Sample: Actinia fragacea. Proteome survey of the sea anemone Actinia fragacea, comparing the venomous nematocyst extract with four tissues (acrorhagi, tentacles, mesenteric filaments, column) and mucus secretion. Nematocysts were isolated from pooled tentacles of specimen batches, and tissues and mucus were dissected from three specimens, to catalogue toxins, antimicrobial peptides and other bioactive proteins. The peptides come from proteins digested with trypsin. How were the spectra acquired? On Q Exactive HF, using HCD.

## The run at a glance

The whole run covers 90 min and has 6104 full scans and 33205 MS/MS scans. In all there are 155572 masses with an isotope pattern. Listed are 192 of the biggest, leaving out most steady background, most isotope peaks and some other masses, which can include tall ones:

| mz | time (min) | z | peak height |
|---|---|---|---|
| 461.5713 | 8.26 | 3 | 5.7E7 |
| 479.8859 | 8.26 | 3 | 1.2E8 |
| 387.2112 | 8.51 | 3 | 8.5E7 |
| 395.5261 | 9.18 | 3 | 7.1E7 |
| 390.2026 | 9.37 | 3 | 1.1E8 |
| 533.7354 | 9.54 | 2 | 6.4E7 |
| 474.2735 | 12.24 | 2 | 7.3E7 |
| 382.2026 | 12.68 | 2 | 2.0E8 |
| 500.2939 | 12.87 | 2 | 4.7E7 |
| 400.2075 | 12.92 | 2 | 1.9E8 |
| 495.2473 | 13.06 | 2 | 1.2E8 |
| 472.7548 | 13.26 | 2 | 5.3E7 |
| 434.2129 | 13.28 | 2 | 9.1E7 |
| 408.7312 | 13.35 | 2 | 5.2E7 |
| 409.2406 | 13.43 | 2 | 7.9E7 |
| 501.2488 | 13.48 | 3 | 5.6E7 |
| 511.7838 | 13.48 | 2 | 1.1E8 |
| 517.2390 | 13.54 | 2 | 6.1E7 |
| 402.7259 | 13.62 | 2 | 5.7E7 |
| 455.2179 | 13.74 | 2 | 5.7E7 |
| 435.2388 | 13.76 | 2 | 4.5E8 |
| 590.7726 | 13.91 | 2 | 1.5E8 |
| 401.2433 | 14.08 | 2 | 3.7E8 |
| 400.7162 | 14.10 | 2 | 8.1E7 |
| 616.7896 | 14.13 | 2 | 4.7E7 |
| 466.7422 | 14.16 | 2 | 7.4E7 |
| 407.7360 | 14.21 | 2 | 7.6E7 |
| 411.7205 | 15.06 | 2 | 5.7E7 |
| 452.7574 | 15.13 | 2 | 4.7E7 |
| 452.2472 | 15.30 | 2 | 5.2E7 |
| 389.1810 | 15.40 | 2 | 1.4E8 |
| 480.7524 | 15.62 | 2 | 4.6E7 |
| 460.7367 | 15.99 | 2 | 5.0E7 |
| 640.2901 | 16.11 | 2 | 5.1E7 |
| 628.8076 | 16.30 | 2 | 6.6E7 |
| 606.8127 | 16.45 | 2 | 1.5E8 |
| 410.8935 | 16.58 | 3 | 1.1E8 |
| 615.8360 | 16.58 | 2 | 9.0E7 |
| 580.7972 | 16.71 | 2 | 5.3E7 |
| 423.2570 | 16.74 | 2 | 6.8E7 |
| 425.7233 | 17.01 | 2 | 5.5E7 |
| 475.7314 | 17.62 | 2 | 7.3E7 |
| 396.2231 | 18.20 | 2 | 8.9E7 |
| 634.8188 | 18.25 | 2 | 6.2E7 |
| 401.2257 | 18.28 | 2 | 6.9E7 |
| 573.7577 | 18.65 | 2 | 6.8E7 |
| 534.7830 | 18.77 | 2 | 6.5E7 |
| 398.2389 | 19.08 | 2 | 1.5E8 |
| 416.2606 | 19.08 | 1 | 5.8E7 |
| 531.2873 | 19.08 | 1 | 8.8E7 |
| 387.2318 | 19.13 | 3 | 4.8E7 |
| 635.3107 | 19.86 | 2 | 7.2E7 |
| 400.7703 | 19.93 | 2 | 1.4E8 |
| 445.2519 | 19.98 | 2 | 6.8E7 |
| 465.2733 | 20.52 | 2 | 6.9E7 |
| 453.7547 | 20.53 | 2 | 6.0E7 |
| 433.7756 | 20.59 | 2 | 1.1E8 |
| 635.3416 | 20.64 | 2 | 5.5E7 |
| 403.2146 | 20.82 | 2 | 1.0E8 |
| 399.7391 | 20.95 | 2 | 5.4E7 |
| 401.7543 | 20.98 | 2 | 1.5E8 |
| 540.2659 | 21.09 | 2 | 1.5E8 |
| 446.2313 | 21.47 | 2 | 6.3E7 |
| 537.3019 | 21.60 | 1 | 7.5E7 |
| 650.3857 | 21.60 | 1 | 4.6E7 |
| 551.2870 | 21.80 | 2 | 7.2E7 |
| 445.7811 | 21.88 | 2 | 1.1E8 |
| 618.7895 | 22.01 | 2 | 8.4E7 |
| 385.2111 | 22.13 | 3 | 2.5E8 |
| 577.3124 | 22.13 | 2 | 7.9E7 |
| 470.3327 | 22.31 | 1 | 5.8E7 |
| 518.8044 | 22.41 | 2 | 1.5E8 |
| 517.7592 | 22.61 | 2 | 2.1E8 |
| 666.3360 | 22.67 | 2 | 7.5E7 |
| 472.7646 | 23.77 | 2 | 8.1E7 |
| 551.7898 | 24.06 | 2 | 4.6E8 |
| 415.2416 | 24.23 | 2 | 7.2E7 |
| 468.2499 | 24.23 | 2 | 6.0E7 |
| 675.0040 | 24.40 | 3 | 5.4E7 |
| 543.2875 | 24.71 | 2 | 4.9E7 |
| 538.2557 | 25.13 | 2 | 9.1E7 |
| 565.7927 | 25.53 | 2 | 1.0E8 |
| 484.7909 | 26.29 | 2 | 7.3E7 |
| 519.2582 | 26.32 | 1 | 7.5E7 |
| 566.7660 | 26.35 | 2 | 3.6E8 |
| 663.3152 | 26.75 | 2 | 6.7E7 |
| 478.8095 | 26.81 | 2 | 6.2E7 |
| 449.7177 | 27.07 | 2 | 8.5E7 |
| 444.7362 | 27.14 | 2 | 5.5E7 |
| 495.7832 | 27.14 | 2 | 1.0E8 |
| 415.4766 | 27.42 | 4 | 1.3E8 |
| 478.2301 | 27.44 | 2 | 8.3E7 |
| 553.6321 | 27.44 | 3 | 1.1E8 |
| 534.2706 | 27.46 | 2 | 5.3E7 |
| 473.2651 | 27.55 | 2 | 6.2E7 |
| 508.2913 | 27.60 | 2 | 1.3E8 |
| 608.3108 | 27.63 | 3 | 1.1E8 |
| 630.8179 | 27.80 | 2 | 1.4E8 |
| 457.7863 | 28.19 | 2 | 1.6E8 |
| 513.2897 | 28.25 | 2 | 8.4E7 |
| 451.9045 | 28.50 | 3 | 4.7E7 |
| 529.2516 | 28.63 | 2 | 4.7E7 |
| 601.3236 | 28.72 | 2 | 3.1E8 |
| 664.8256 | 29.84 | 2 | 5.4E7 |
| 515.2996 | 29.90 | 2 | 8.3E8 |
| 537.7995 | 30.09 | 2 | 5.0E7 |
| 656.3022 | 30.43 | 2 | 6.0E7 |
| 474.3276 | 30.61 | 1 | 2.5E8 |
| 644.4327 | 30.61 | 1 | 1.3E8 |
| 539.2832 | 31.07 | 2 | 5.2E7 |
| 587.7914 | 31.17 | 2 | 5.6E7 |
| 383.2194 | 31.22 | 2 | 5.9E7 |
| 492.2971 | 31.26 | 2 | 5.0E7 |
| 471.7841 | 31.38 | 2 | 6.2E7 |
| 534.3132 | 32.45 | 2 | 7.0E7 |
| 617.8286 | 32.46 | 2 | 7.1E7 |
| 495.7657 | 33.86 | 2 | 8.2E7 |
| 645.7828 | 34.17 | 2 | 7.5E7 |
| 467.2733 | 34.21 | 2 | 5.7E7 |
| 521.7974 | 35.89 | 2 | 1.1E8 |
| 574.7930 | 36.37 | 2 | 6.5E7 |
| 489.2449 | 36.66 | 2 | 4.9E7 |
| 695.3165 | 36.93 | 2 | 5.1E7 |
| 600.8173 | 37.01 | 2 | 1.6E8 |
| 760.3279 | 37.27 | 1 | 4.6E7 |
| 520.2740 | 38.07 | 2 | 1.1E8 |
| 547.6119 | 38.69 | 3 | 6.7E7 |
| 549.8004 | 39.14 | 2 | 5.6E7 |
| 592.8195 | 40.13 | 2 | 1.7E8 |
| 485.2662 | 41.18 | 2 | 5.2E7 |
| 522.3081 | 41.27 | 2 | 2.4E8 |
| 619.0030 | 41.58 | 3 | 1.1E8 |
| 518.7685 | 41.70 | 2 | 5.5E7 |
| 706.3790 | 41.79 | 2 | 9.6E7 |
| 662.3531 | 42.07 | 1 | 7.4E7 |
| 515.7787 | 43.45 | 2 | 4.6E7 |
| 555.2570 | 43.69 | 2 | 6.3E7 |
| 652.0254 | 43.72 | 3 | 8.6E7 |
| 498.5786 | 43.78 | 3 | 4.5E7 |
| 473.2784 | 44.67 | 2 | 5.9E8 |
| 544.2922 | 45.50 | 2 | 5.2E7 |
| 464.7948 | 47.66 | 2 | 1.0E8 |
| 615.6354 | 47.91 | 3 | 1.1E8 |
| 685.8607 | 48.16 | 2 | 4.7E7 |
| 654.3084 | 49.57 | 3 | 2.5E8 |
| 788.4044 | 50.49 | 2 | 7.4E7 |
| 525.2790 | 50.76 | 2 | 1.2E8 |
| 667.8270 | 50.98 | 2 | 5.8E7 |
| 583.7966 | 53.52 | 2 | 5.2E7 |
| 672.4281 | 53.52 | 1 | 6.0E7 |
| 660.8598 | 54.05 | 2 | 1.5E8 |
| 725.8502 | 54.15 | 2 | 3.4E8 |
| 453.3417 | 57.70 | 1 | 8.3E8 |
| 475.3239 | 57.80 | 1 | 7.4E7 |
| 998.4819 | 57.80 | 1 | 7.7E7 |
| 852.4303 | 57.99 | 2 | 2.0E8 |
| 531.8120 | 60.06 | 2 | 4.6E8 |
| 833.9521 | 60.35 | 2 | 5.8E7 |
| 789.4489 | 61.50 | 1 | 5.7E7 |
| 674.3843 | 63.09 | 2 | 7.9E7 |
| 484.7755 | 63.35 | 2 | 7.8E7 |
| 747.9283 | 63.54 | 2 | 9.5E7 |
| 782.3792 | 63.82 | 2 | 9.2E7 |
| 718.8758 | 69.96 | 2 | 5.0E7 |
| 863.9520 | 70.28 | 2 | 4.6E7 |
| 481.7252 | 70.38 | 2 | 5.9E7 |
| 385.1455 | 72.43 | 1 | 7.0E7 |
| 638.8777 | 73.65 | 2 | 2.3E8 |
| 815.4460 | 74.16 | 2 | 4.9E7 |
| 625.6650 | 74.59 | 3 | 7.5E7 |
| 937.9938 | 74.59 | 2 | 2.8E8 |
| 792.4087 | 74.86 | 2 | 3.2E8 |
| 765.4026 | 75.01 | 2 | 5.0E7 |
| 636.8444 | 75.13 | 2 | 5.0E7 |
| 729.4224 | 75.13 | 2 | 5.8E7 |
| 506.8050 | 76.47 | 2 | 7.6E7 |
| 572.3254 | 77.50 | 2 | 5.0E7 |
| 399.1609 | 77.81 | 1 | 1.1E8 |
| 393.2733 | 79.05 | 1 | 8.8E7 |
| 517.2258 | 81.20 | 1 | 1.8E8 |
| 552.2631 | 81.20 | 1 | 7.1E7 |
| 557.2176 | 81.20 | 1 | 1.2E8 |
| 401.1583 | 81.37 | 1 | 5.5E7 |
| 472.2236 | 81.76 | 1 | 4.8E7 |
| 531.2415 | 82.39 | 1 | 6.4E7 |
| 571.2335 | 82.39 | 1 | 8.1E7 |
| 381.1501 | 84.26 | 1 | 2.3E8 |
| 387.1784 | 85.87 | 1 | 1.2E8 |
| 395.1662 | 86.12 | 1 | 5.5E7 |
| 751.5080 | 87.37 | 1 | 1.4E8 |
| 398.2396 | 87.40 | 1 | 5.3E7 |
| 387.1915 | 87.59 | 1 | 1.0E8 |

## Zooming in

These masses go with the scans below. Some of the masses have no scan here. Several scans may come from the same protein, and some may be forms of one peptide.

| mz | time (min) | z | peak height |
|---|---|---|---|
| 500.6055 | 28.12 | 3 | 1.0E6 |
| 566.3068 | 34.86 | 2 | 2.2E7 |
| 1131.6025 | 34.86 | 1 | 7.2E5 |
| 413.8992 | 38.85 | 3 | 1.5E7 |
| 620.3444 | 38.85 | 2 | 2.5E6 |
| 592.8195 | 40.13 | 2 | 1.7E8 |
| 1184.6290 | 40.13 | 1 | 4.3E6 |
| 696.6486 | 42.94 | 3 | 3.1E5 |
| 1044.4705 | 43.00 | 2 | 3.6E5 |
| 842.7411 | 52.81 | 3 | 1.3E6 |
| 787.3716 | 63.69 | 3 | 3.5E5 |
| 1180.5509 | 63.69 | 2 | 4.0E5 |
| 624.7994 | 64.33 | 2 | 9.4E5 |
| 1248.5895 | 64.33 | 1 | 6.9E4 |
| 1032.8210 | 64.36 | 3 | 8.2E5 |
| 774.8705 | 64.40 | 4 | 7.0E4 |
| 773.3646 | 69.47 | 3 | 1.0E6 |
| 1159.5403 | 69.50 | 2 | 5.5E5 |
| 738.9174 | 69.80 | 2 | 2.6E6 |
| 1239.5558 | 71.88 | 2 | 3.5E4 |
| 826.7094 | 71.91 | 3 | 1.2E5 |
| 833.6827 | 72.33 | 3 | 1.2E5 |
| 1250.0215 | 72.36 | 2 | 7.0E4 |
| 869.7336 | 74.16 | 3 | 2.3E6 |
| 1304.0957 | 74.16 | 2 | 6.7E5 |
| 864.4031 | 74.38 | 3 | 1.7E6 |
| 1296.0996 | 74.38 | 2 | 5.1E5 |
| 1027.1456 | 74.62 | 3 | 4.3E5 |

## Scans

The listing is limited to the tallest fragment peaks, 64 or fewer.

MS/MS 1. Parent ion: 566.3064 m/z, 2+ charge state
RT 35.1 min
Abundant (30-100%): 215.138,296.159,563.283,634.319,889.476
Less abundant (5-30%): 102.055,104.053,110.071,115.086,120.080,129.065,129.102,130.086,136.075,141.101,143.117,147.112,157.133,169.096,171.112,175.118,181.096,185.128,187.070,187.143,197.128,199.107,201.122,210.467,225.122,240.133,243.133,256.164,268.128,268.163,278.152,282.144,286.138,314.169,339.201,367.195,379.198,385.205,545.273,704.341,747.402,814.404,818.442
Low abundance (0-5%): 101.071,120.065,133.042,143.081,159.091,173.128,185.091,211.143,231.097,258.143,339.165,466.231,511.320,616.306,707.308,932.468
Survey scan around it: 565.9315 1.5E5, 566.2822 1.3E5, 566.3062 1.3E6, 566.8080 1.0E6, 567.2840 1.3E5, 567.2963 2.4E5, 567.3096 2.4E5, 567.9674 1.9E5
Shortlist: {"EIAALAPSTMK": 0.99}
Source protein: a variant or close relative of Actin, cytoplasmic-like (LOC116305986, A0A6P8IXP3, Actinia tenebrosa)
Annotated peaks: 102.055 a1, 104.053 Imm-M, 115.086 int(AA-CO), 129.102 y1-H2O, 130.086 y1-NH3, 141.101 int(AP-CO), 143.081 int(AA), 147.112 y1, 157.133 int(IA-CO), 169.096 int(AP), 185.091 int(PS), 185.128 int(IA), 215.138 a2, 225.122 b2-H2O, 243.133 b2, 256.164 int(IAA), 268.128 int(PST-H2O), 278.152 y2, 282.144 y5++, 286.138 int(PST), 296.159 b3-H2O, 314.169 b3, 367.195 b4-H2O, 379.198 y3, 385.205 b4, 466.231 y4, 545.273 y5-H2O, 563.283 y5, 616.306 y6-H2O, 634.319 y6, 747.402 y7, 818.442 y8, 889.476 y9

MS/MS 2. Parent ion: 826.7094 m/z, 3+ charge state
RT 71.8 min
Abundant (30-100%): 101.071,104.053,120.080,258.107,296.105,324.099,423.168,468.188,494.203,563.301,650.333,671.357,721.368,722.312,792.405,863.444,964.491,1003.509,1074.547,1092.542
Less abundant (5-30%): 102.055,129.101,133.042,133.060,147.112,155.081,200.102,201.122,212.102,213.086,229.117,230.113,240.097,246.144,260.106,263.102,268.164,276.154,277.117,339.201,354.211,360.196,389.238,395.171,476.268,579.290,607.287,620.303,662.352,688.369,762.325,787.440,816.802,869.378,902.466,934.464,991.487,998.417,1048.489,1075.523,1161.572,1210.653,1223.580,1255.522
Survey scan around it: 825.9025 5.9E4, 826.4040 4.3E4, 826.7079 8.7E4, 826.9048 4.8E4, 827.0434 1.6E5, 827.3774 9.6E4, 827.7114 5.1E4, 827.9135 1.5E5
Shortlist: {"C[Carbamidomethyl]YVALDFEQEMQTAAASSSLEK": 0.99}
Source protein: a variant or close relative of Actin, cytoplasmic-like (LOC116305986, A0A6P8IXP3, Actinia tenebrosa)
Annotated peaks: 101.071 Imm-Q, 102.055 Imm-E, 104.053 Imm-M, 120.080 Imm-F, 129.101 y1-H2O, 133.042 a1, 147.112 y1, 201.122 int(SL), 212.102 int(QT-H2O), 229.117 int(LD), 230.113 int(QT), 240.097 int(EQ-H2O), 258.107 int(EQ), 260.106 int(MQ), 263.102 int(DF), 276.154 y2, 277.117 int(FE), 296.105 a2, 324.099 b2, 389.238 y3, 395.171 a3, 423.168 b3, 476.268 y4, 494.203 b4, 563.301 y5, 579.290 a5, 607.287 b5, 650.333 y6, 721.368 y7, 722.312 b6, 792.405 y8, 863.444 y9, 869.378 b7, 964.491 y10, 998.417 b8, 1074.547 y11-H2O, 1075.523 y11-NH3, 1092.542 y11, 1223.580 y12, 1255.522 b10

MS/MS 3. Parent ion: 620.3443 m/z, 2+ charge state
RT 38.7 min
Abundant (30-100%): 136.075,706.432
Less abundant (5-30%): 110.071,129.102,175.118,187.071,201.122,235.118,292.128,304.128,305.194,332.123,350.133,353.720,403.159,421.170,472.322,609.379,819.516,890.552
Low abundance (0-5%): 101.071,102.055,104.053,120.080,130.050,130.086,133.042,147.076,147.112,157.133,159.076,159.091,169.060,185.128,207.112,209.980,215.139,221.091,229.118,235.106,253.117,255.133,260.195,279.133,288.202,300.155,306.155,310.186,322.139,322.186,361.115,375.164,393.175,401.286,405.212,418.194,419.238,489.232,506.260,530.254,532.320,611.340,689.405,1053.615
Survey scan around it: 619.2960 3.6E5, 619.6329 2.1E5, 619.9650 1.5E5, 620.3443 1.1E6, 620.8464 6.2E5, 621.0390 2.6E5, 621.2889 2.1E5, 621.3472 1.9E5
Shortlist: {"EGYALPHAILR": 0.99}
Source protein: Actin, cytoplasmic-like (LOC116305986, A0A6P8IXP3, Actinia tenebrosa)
Annotated peaks: 102.055 a1, 110.071 Imm-H, 136.075 Imm-Y, 157.133 int(AL-CO), 159.076 a2, 169.060 b2-H2O, 175.118 y1, 185.128 int(AL), 187.071 b2, 207.112 int(YA-CO), 221.091 int(GY), 235.106 int(YA), 235.118 int(PH), 288.202 y2, 292.128 int(GYA), 305.194 y5++, 306.155 int(PHA), 322.139 a3, 322.186 int(HAI), 332.123 b3-H2O, 350.133 b3, 353.720 y6++, 393.175 a4, 401.286 y3, 403.159 b4-H2O, 405.212 int(GYAL), 419.238 int(ALPH), 421.170 b4, 472.322 y4, 532.320 int(PHAIL), 609.379 y5, 611.340 precursor-H2O++, 689.405 y6-NH3, 706.432 y6, 819.516 y7, 890.552 y8, 1053.615 y9

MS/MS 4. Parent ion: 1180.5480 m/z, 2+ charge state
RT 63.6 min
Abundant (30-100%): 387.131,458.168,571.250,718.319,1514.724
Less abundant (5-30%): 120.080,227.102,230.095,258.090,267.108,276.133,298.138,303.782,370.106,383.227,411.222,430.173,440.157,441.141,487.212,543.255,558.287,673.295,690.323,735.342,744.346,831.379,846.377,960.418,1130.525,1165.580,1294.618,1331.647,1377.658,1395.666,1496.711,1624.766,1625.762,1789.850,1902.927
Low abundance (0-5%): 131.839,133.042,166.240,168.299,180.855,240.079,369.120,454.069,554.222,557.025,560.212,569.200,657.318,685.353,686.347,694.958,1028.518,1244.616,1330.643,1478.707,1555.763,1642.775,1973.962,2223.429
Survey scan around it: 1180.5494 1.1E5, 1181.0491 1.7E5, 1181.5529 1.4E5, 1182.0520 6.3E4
Shortlist: {"C[Carbamidomethyl]PEALFQPSSLGLESSGIHETT": 0.99}
Source protein: a variant or close relative of Actin, cytoplasmic-like (LOC116305986, A0A6P8IXP3, Actinia tenebrosa)
Annotated peaks: 120.080 Imm-F, 133.042 a1, 227.102 int(PE), 230.095 a2, 240.079 b2-H2O, 258.090 b2, 267.108 int(HE), 276.133 int(FQ), 298.138 int(PEA), 369.120 b3-H2O, 387.131 b3, 411.222 int(PEAL), 430.173 a4, 440.157 b4-H2O, 458.168 b4, 487.212 y4, 543.255 a5, 558.287 int(PEALF), 571.250 b5, 657.318 y6, 686.347 int(PEALFQ), 690.323 a6, 718.319 b6, 744.346 y7, 831.379 y8, 846.377 b7, 960.418 y9, 1130.525 y11, 1330.643 y13, 1331.647 y13 iso1, 1496.711 y15-H2O, 1514.724 y15, 1624.766 y16-H2O, 1625.762 y16-NH3, 1642.775 y16, 1789.850 y17, 1902.927 y18, 1973.962 y19

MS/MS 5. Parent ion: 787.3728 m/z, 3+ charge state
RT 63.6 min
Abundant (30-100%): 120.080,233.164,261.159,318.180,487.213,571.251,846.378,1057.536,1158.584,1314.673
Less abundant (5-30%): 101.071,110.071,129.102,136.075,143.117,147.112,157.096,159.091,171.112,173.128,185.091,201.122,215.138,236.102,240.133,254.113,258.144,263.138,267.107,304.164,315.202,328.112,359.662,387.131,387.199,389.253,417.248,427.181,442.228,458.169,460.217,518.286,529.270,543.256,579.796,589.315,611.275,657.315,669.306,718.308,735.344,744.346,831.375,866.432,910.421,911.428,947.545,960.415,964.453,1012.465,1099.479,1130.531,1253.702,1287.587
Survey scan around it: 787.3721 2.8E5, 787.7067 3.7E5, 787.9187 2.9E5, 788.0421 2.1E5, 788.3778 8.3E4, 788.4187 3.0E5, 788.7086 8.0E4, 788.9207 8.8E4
Same neutral mass as scan 4, at another charge and at about the same time. Shared peaks include scan 4's b6, b7, y4, y6, y7, y8, y9 and y11.
Shortlist: {"C[Carbamidomethyl]PEALFQPSSLGLESSGIHETT": 0.99}
Source protein: a variant or close relative of Actin, cytoplasmic-like (LOC116305986, A0A6P8IXP3, Actinia tenebrosa)
Annotated peaks: 101.071 Imm-Q, 110.071 Imm-H, 120.080 Imm-F, 240.133 int(SLG-H2O), 258.144 int(SLG), 387.131 b3, 442.228 int(PSSLG), 458.169 b4, 460.217 int(FQPS), 487.213 y4, 543.256 a5, 571.251 b5, 657.315 y6, 718.308 b6, 744.346 y7, 831.375 y8, 846.378 b7, 960.415 y9, 1012.465 b9-H2O, 1099.479 b10-H2O, 1130.531 y11, 1287.587 b12

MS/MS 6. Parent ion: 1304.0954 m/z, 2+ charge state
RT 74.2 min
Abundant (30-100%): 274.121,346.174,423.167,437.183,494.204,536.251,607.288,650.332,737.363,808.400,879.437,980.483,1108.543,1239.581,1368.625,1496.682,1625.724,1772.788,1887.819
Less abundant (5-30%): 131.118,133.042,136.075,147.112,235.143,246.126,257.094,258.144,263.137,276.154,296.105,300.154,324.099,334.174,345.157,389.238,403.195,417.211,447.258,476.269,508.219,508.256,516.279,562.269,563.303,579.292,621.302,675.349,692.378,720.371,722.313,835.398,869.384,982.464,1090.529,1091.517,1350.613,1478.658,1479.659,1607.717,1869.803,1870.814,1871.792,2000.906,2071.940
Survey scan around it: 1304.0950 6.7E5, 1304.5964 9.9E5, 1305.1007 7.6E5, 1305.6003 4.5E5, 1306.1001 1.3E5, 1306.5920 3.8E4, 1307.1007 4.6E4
Shortlist: {"LC[Carbamidomethyl]YVALDFEQEMQTAASSSSLEK": 0.99}
Source protein: Actin, cytoplasmic-like (LOC116305986, A0A6P8IXP3, Actinia tenebrosa)
Annotated peaks: 133.042 Imm-C(cam), 136.075 Imm-Y, 147.112 y1, 235.143 int(YV-CO), 246.126 a2, 258.144 y2-H2O, 263.137 int(YV), 274.121 b2, 276.154 y2, 296.105 int(C[Carbamidomethyl]Y-CO), 300.154 int(ALD), 324.099 int(C[Carbamidomethyl]Y), 334.174 int(YVA), 389.238 y3, 423.167 int(C[Carbamidomethyl]YV), 437.183 b3, 447.258 int(YVAL), 476.269 y4, 494.204 int(C[Carbamidomethyl]YVA), 508.256 a4, 536.251 b4, 563.303 y5, 579.292 a5, 607.288 b5, 650.332 y6, 692.378 a6, 720.371 b6, 737.363 y7, 808.400 y8, 835.398 b7, 879.437 y9, 980.483 y10, 982.464 b8, 1090.529 y11-H2O, 1091.517 y11-NH3, 1108.543 y11, 1479.659 y14-NH3, 1496.682 y14, 1607.717 y15-H2O, 1625.724 y15, 1772.788 y16, 1869.803 y17-H2O, 1870.814 b16, 1887.819 y17, 2000.906 y18, 2071.940 y19

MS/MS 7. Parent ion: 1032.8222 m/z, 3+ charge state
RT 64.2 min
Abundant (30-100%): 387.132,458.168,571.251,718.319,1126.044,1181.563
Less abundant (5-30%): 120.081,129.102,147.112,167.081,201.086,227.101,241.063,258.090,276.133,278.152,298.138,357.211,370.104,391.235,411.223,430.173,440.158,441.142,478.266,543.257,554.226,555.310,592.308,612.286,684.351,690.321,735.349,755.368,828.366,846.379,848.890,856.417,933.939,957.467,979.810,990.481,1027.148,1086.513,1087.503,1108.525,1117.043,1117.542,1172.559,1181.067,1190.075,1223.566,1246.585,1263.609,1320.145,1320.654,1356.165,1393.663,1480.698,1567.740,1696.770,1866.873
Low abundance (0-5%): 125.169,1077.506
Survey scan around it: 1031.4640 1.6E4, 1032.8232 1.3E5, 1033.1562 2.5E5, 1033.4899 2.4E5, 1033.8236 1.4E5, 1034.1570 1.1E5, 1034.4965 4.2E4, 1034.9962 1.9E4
Relative to scan 5, the neutral mass is about 736.35 Da heavier. Recurring here: that scan's b3, b4, b5, b6 and b7. Shifted by that mass: scan 5's y4 to 1223.566 (y10 here), y6 to 1393.663 (y12 here), y7 to 1480.698 (y13 here), y8 to 1567.740 (y14 here), y9 to 1696.770 (y15 here).
Shortlist: {"C[Carbamidomethyl]PEALFQPSSLGLESSGIHETTYNSIMK": 0.99}
Source protein: a variant or close relative of Actin, cytoplasmic-like (LOC116305986, A0A6P8IXP3, Actinia tenebrosa)
Annotated peaks: 120.081 Imm-F, 129.102 y1-H2O, 147.112 y1, 201.086 int(EA), 227.101 int(PE), 258.090 b2, 276.133 int(FQ), 278.152 y2, 298.138 int(PEA), 387.132 b3, 391.235 y3, 411.223 int(PEAL), 430.173 a4, 440.158 b4-H2O, 458.168 b4, 478.266 y4, 543.257 a5, 555.310 int(PSSLGL), 571.251 b5, 592.308 y5, 612.286 y10++, 690.321 a6, 718.319 b6, 755.368 y6, 828.366 b7-H2O, 846.379 b7, 848.890 y15++, 856.417 y7, 933.939 y17++, 957.467 y8, 990.481 y18++, 1027.148 precursor-NH3+++, 1077.506 y20++, 1086.513 y9, 1117.043 y21-H2O++, 1117.542 y21-NH3++, 1126.044 y21++, 1181.067 y22-H2O++, 1181.563 y22-NH3++, 1190.075 y22++, 1223.566 y10, 1263.609 y23++, 1320.145 y24++, 1320.654 y24++ iso1, 1393.663 y12, 1480.698 y13, 1567.740 y14, 1696.770 y15, 1866.873 y17

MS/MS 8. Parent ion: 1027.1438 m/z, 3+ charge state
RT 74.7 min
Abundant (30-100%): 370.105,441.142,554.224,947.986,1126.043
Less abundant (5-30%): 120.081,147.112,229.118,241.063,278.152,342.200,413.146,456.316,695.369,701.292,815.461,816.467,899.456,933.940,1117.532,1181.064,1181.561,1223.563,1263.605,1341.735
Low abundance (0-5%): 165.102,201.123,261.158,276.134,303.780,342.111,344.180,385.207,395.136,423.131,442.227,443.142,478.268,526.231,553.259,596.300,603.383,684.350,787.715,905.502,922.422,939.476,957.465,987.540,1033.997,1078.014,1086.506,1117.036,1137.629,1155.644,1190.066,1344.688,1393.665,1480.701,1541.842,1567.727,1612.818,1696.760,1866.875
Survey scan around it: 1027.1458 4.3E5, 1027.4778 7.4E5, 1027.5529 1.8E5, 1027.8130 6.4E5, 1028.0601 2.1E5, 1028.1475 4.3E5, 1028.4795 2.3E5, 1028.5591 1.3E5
Relative to scan 7, the neutral mass is about 17.04 Da lighter. Shared peaks include that scan's y13, y14, y15, y17, y17++, y21++, y22++ and y23++. Shifted by that mass: that scan's b3 to 370.105, b4 to 441.142, b5 to 554.224, b6 to 701.292.
Shortlist: {"C[Pyro-carbamidomethyl]PEALFQPSSLGLESSGIHETTYNSIMK": 0.75}
Source protein: a variant or close relative of Actin, cytoplasmic-like (LOC116305986, A0A6P8IXP3, Actinia tenebrosa), if the peptide is right
Annotated peaks: 120.081 Imm-F, 147.112 y1, 201.123 int(SL), 241.063 b2, 261.158 int(LF), 276.134 int(FQ), 278.152 y2, 342.111 a3, 370.105 b3, 385.207 int(PSSL), 413.146 a4, 423.131 b4-H2O, 441.142 b4, 442.227 int(PSSLG), 478.268 y4, 526.231 a5, 554.224 b5, 701.292 b6, 933.940 y17++, 957.465 y8, 1033.997 y19++, 1086.506 y9, 1117.036 y21-H2O++, 1117.532 y21-NH3++, 1126.043 y21++, 1181.064 y22-H2O++, 1181.561 y22-NH3++, 1190.066 y22++, 1223.563 y10, 1263.605 y23++, 1393.665 y12, 1480.701 y13, 1567.727 y14, 1696.760 y15, 1866.875 y17

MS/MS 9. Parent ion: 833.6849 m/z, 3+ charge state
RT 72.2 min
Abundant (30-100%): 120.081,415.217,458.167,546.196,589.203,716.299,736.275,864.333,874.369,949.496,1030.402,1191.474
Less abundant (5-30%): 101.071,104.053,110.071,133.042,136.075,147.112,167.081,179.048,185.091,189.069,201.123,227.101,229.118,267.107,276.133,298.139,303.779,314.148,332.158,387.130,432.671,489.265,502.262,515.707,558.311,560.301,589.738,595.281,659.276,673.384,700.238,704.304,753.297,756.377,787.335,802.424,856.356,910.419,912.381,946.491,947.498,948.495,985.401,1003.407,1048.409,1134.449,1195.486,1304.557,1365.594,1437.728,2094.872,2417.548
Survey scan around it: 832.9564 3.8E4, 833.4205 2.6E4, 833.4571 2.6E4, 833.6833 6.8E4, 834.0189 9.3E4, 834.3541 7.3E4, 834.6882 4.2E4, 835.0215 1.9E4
Shortlist: {"C[Carbamidomethyl]PEAMFQPSFLGMESAGIHETC[Carbamidomethyl]": 0.98}
Source protein: a variant or close relative of Actin, cytoplasmic-like (LOC116305986, A0A6P8IXP3, Actinia tenebrosa)
Annotated peaks: 101.071 Imm-Q, 104.053 Imm-M, 110.071 Imm-H, 120.081 Imm-F, 133.042 a1, 167.081 int(PS-H2O), 179.048 y1, 185.091 int(PS), 189.069 int(GM), 227.101 int(PE), 267.107 int(HE), 276.133 int(FQ), 298.139 int(PEA), 314.148 int(PSF-H2O), 332.158 int(PSF), 387.130 b3, 458.167 b4, 502.262 int(PSFLG), 546.196 y4, 589.203 b5, 659.276 y5, 704.304 int(PEAMFQ), 716.299 y6, 736.275 b6, 787.335 y7, 856.356 y8-H2O, 864.333 b7, 874.369 y8, 985.401 y9-H2O, 1003.407 y9, 1030.402 b9-H2O, 1048.409 b9, 1134.449 y10, 1191.474 y11, 1195.486 b10, 1304.557 y12, 1365.594 b12, 2094.872 y19-H2O

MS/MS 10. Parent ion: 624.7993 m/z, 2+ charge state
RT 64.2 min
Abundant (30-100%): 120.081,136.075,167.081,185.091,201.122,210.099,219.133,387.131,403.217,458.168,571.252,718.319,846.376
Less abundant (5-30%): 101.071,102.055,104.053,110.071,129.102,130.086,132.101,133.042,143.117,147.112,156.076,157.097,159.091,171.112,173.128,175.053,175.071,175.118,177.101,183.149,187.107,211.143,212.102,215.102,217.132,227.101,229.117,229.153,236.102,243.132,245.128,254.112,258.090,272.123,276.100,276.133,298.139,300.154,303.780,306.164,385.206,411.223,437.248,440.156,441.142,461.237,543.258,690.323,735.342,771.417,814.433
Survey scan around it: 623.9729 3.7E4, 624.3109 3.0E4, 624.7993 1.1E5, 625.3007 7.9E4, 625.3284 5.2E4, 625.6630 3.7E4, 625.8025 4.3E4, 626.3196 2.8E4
Compared with scan 4, this peptide measures about 1111.50 Da lighter. Shared peaks include scan 4's b2, b3, b4, b5, b6 and b7. Shifted by that mass: scan 4's y15 to 403.217 (y4 here).
Shortlist: {"C[Carbamidomethyl]PEALFQPSSL": 0.99}
Source protein: a variant or close relative of Actin, cytoplasmic-like (LOC116305986, A0A6P8IXP3, Actinia tenebrosa)
Annotated peaks: 101.071 Imm-Q, 102.055 Imm-E, 120.081 Imm-F, 132.101 y1, 133.042 a1, 157.097 int(PS-CO), 167.081 int(PS-H2O), 175.071 int(SS), 185.091 int(PS), 201.122 y2-H2O, 219.133 y2, 227.101 int(PE), 254.112 int(PSS-H2O), 258.090 b2, 272.123 int(PSS), 276.133 int(FQ), 298.139 int(PEA), 306.164 y3, 385.206 y4-H2O, 387.131 b3, 403.217 y4, 411.223 int(PEAL), 440.156 b4-H2O, 458.168 b4, 461.237 int(EALF), 543.258 a5, 571.252 b5, 690.323 a6, 718.319 b6, 846.376 b7

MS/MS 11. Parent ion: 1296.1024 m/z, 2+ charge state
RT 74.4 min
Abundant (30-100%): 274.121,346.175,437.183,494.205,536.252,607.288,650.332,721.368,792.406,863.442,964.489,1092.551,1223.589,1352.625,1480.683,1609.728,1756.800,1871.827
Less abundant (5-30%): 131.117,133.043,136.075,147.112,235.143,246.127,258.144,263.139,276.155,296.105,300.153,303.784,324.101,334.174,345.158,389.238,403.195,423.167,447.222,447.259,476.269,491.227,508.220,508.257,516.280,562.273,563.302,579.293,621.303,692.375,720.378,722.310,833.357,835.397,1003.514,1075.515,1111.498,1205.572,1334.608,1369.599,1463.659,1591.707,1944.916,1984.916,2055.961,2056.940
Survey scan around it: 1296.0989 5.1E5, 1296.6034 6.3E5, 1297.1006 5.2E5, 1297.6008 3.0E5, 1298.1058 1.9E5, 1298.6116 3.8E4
Against scan 2, the neutral mass is about 113.08 Da heavier. Recurring here: that scan's y5, y6, y7, y8, y9, y10, y11 and y12. Shifted by that mass: scan 2's b2 to 437.183 (b3 here), b3 to 536.252 (b4 here), b4 to 607.288 (b5 here), b5 to 720.378 (b6 here), b6 to 835.397 (b7 here).
Shortlist: {"LC[Carbamidomethyl]YVALDFEQEMQTAAASSSLEK": 0.99}
Source protein: a variant or close relative of Actin, cytoplasmic-like (LOC116305986, A0A6P8IXP3, Actinia tenebrosa)
Annotated peaks: 133.043 Imm-C(cam), 136.075 Imm-Y, 147.112 y1, 235.143 int(YV-CO), 246.127 a2, 258.144 y2-H2O, 263.139 int(YV), 274.121 b2, 276.155 y2, 296.105 int(C[Carbamidomethyl]Y-CO), 300.153 int(ALD), 324.101 int(C[Carbamidomethyl]Y), 334.174 int(YVA), 389.238 y3, 423.167 int(C[Carbamidomethyl]YV), 437.183 b3, 447.222 int(ALDF), 447.259 int(YVAL), 476.269 y4, 494.205 int(C[Carbamidomethyl]YVA), 508.257 a4, 536.252 b4, 563.302 y5, 579.293 a5, 607.288 b5, 650.332 y6, 692.375 a6, 720.378 b6, 721.368 y7, 792.406 y8, 835.397 b7, 863.442 y9, 964.489 y10, 1075.515 y11-NH3, 1092.551 y11, 1111.498 b9, 1205.572 y12-H2O, 1223.589 y12, 1334.608 y13-H2O, 1352.625 y13, 1463.659 y14-NH3, 1480.683 y14, 1591.707 y15-H2O, 1609.728 y15, 1756.800 y16, 1871.827 y17, 1984.916 y18, 2055.961 y19

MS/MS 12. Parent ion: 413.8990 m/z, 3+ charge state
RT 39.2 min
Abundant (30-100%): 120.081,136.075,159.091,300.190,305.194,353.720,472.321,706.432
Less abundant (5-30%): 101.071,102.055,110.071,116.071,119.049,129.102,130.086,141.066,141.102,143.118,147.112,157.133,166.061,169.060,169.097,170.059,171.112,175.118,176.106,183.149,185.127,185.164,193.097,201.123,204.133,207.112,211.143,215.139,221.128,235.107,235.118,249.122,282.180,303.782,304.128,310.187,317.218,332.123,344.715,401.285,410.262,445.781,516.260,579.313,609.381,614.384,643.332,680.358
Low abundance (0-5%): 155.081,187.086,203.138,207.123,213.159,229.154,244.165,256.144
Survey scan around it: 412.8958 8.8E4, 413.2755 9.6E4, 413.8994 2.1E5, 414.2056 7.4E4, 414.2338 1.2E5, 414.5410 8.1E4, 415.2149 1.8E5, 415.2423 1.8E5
Same neutral mass as scan 3, in a different charge state. Recurring here: that scan's y1, y3, y4, y5, y5++, y6 and y6++.
Shortlist: {"EGYALPHAILR": 0.99}
Source protein: Actin, cytoplasmic-like (LOC116305986, A0A6P8IXP3, Actinia tenebrosa)
Annotated peaks: 102.055 a1, 110.071 Imm-H, 136.075 Imm-Y, 157.133 int(AL-CO), 169.060 b2-H2O, 175.118 y1, 183.149 int(LP-CO), 185.127 int(AL), 207.112 int(YA-CO), 207.123 int(PH-CO), 211.143 int(LP), 235.107 int(YA), 235.118 int(PH), 282.180 int(ALP), 305.194 y5++, 332.123 b3-H2O, 353.720 y6++, 401.285 y3, 410.262 y7++, 445.781 y8++, 472.321 y4, 609.381 y5, 706.432 y6

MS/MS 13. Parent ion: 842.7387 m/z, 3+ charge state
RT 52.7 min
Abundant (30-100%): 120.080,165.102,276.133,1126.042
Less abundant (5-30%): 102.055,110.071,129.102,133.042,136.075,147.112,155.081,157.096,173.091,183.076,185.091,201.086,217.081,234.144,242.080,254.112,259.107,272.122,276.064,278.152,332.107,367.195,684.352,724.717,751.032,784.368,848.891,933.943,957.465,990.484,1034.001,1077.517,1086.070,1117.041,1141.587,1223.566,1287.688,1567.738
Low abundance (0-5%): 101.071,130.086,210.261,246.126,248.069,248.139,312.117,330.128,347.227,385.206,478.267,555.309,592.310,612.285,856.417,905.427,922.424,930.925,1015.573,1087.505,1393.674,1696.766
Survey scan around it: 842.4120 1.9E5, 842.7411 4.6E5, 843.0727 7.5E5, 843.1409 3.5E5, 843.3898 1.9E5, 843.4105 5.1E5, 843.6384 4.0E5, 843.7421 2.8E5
Relative to scan 7, the neutral mass is about 570.25 Da lighter. The peaks in common include scan 7's y12, y14, y15, y15++, y17++, y18++, y20++ and y21++. Moved by the same mass: scan 7's b7 to 276.133 (b2 here).
Shortlist: {"FQPSSLGLESSGIHETTYNSIMK": 0.99}
Source protein: a variant or close relative of Actin, cytoplasmic-like (LOC116305986, A0A6P8IXP3, Actinia tenebrosa)
Annotated peaks: 101.071 Imm-Q, 102.055 Imm-E, 110.071 Imm-H, 120.080 Imm-F, 129.102 y1-H2O, 130.086 y1-NH3, 136.075 Imm-Y, 147.112 y1, 157.096 int(PS-CO), 185.091 int(PS), 217.081 int(ES), 248.139 a2, 254.112 int(PSS-H2O), 259.107 b2-NH3, 272.122 int(PSS), 276.133 b2, 278.152 y2, 385.206 int(PSSL), 478.267 y4, 555.309 int(PSSLGL), 592.310 y5, 612.285 y10++, 751.032 y21+++, 784.368 y14++, 848.891 y15++, 856.417 y7, 905.427 y16++, 933.943 y17++, 957.465 y8, 990.484 y18++, 1034.001 y19++, 1077.517 y20++, 1117.041 y21-H2O++, 1126.042 y21++, 1223.566 y10, 1393.674 y12, 1567.738 y14, 1696.766 y15

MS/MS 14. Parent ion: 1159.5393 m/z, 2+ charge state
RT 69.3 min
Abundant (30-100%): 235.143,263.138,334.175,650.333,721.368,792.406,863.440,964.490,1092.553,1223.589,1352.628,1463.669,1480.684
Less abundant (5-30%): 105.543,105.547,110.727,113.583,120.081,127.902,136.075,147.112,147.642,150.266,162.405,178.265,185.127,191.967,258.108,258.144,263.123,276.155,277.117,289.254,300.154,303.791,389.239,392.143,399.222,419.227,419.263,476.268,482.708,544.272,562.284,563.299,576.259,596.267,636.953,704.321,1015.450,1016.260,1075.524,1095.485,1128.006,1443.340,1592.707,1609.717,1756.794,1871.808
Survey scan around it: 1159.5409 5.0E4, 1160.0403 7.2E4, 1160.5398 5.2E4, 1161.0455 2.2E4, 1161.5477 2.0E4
Against scan 2, the neutral mass is about 160.04 Da lighter. Shared peaks include that scan's y5, y6, y7, y8, y9, y10, y11 and y12. Moved by the same mass: that scan's b10 to 1095.485 (b9 here).
Shortlist: {"YVALDFEQEMQTAAASSSLEK": 0.99}
Source protein: a variant or close relative of Actin, cytoplasmic-like (LOC116305986, A0A6P8IXP3, Actinia tenebrosa)
Annotated peaks: 120.081 Imm-F, 136.075 Imm-Y, 147.112 y1, 185.127 int(AL), 235.143 a2, 258.108 int(EQ), 258.144 y2-H2O, 263.138 b2, 276.155 y2, 277.117 int(FE), 300.154 int(ALD), 334.175 b3, 389.239 y3, 392.143 int(DFE), 399.222 int(VALD), 476.268 y4, 544.272 b5-H2O, 562.284 b5, 563.299 y5, 650.333 y6, 721.368 y7, 792.406 y8, 863.440 y9, 964.490 y10, 1075.524 y11-NH3, 1092.553 y11, 1095.485 b9, 1223.589 y12, 1352.628 y13, 1463.669 y14-NH3, 1480.684 y14, 1592.707 y15-NH3, 1609.717 y15, 1756.794 y16, 1871.808 y17

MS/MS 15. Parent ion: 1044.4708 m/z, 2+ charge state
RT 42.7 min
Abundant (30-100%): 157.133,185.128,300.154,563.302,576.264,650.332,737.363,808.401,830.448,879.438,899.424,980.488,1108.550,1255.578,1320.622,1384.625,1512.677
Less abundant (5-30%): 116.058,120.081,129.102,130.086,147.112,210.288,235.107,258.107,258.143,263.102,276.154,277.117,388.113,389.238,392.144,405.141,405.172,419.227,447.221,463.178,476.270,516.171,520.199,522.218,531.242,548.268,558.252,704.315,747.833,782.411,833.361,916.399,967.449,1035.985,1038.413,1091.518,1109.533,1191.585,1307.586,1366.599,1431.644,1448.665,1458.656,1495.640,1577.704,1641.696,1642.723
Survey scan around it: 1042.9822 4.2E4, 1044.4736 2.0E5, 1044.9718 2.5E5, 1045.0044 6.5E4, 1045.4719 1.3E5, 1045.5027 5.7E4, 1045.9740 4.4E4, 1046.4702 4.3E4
Compared with scan 6, the neutral mass is about 519.25 Da lighter. Shared peaks include scan 6's y4, y5, y6, y7, y8, y9, y10 and y11.
Shortlist: {"ALDFEQEM[Oxidation]QTAASSSSLEK": 0.99}
Source protein: Actin, cytoplasmic-like (LOC116305986, A0A6P8IXP3, Actinia tenebrosa)
Annotated peaks: 120.081 Imm-F, 129.102 y1-H2O, 130.086 y1-NH3, 147.112 y1, 157.133 a2, 185.128 b2, 235.107 int(DF-CO), 258.107 int(EQ), 258.143 y2-H2O, 263.102 int(DF), 276.154 y2, 277.117 int(FE), 300.154 b3, 389.238 y3, 392.144 int(DFE), 405.141 int(QEM[Oxidation]), 405.172 int(FEQ), 419.227 a4, 447.221 b4, 476.270 y4, 520.199 int(DFEQ), 548.268 a5, 558.252 b5-H2O, 563.302 y5, 576.264 b5, 650.332 y6, 737.363 y7, 747.833 y14-H2O++, 808.401 y8, 833.361 b7, 879.438 y9, 916.399 b8-CH4SO, 980.488 y10, 1091.518 y11-NH3, 1108.550 y11, 1191.585 y12-CH4SO, 1255.578 y12, 1320.622 y13-CH4SO, 1366.599 y13-H2O, 1384.625 y13, 1495.640 y14-NH3, 1512.677 y14

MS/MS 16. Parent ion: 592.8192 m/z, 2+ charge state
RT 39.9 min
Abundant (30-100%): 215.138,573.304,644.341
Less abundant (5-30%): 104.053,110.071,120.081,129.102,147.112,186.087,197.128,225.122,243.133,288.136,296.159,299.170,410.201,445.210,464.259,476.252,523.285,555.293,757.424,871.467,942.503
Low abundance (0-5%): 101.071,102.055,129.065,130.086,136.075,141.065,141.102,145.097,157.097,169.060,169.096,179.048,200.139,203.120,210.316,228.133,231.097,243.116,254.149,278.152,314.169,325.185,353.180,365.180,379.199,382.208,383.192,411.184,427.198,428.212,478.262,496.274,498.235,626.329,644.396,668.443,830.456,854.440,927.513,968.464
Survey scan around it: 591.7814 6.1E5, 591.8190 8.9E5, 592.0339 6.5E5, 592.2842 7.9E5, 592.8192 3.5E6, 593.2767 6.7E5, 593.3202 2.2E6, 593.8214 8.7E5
Shortlist: {"EIANLAPPTMK": 0.99}
Source protein: a variant or close relative of Actin, cytoplasmic-like (LOC116305986, A0A6P8IXP3, Actinia tenebrosa)
Annotated peaks: 102.055 a1, 104.053 Imm-M, 129.102 y1-H2O, 130.086 y1-NH3, 141.102 int(AP-CO), 147.112 y1, 169.096 int(AP), 186.087 int(AN), 200.139 int(NL-CO), 215.138 a2, 225.122 b2-H2O, 228.133 int(NL), 243.133 b2, 278.152 y2, 296.159 b3-H2O, 299.170 int(IAN), 314.169 b3, 379.199 y3, 410.201 b4-H2O, 411.184 b4-NH3, 427.198 int(PPTM), 428.212 b4, 476.252 y4, 523.285 b5-H2O, 555.293 y5-H2O, 573.304 y5, 626.329 y6-H2O, 644.341 y6, 757.424 y7, 854.440 y8-NH3, 871.467 y8, 942.503 y9

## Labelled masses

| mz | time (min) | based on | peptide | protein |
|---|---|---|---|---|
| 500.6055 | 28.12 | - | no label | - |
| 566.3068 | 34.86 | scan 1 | EIAALAPSTMK | a variant or close relative of Actin, cytoplasmic-like (A0A6P8IXP3) |
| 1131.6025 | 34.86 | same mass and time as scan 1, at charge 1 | EIAALAPSTMK | a variant or close relative of Actin, cytoplasmic-like (A0A6P8IXP3) |
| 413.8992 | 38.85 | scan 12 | EGYALPHAILR | Actin, cytoplasmic-like (A0A6P8IXP3) |
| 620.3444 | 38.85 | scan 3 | EGYALPHAILR | Actin, cytoplasmic-like (A0A6P8IXP3) |
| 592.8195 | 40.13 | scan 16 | EIANLAPPTMK | a variant or close relative of Actin, cytoplasmic-like (A0A6P8IXP3) |
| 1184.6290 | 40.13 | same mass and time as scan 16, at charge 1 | EIANLAPPTMK | a variant or close relative of Actin, cytoplasmic-like (A0A6P8IXP3) |
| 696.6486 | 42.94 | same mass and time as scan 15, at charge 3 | ALDFEQEM[Oxidation]QTAASSSSLEK | Actin, cytoplasmic-like (A0A6P8IXP3) |
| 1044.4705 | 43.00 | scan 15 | ALDFEQEM[Oxidation]QTAASSSSLEK | Actin, cytoplasmic-like (A0A6P8IXP3) |
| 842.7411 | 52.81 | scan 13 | FQPSSLGLESSGIHETTYNSIMK | a variant or close relative of Actin, cytoplasmic-like (A0A6P8IXP3) |
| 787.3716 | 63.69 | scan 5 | C[Carbamidomethyl]PEALFQPSSLGLESSGIHETT | a variant or close relative of Actin, cytoplasmic-like (A0A6P8IXP3) |
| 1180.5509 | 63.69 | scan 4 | C[Carbamidomethyl]PEALFQPSSLGLESSGIHETT | a variant or close relative of Actin, cytoplasmic-like (A0A6P8IXP3) |
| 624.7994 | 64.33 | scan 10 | C[Carbamidomethyl]PEALFQPSSL | a variant or close relative of Actin, cytoplasmic-like (A0A6P8IXP3) |
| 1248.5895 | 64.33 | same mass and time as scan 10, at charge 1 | C[Carbamidomethyl]PEALFQPSSL | a variant or close relative of Actin, cytoplasmic-like (A0A6P8IXP3) |
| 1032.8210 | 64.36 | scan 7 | C[Carbamidomethyl]PEALFQPSSLGLESSGIHETTYNSIMK | a variant or close relative of Actin, cytoplasmic-like (A0A6P8IXP3) |
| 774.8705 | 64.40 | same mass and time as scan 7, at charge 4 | C[Carbamidomethyl]PEALFQPSSLGLESSGIHETTYNSIMK | a variant or close relative of Actin, cytoplasmic-like (A0A6P8IXP3) |
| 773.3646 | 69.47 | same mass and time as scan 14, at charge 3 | YVALDFEQEMQTAAASSSLEK | a variant or close relative of Actin, cytoplasmic-like (A0A6P8IXP3) |
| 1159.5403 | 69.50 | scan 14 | YVALDFEQEMQTAAASSSLEK | a variant or close relative of Actin, cytoplasmic-like (A0A6P8IXP3) |
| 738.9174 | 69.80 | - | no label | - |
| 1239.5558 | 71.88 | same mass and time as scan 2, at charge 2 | C[Carbamidomethyl]YVALDFEQEMQTAAASSSLEK | a variant or close relative of Actin, cytoplasmic-like (A0A6P8IXP3) |
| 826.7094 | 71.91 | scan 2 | C[Carbamidomethyl]YVALDFEQEMQTAAASSSLEK | a variant or close relative of Actin, cytoplasmic-like (A0A6P8IXP3) |
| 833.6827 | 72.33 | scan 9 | C[Carbamidomethyl]PEAMFQPSFLGMESAGIHETC[Carbamidomethyl] | a variant or close relative of Actin, cytoplasmic-like (A0A6P8IXP3) |
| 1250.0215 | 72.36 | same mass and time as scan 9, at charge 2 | C[Carbamidomethyl]PEAMFQPSFLGMESAGIHETC[Carbamidomethyl] | a variant or close relative of Actin, cytoplasmic-like (A0A6P8IXP3) |
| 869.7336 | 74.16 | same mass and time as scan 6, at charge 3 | LC[Carbamidomethyl]YVALDFEQEMQTAASSSSLEK | Actin, cytoplasmic-like (A0A6P8IXP3) |
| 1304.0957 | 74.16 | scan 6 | LC[Carbamidomethyl]YVALDFEQEMQTAASSSSLEK | Actin, cytoplasmic-like (A0A6P8IXP3) |
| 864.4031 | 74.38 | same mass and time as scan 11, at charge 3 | LC[Carbamidomethyl]YVALDFEQEMQTAAASSSLEK | a variant or close relative of Actin, cytoplasmic-like (A0A6P8IXP3) |
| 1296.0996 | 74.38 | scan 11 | LC[Carbamidomethyl]YVALDFEQEMQTAAASSSLEK | a variant or close relative of Actin, cytoplasmic-like (A0A6P8IXP3) |
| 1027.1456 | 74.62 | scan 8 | C[Pyro-carbamidomethyl]PEALFQPSSLGLESSGIHETTYNSIMK (uncertain) | a variant or close relative of Actin, cytoplasmic-like (A0A6P8IXP3), if the peptide is right |

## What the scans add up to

- Scans 1, 2, 3, 4, 5, 6, 7, 9, 10, 11, 12, 13, 14, 15 and 16: 13 peptides of Actin, cytoplasmic-like (LOC116305986, A0A6P8IXP3, Actinia tenebrosa) or of its close relatives. Scan 8 may belong here too.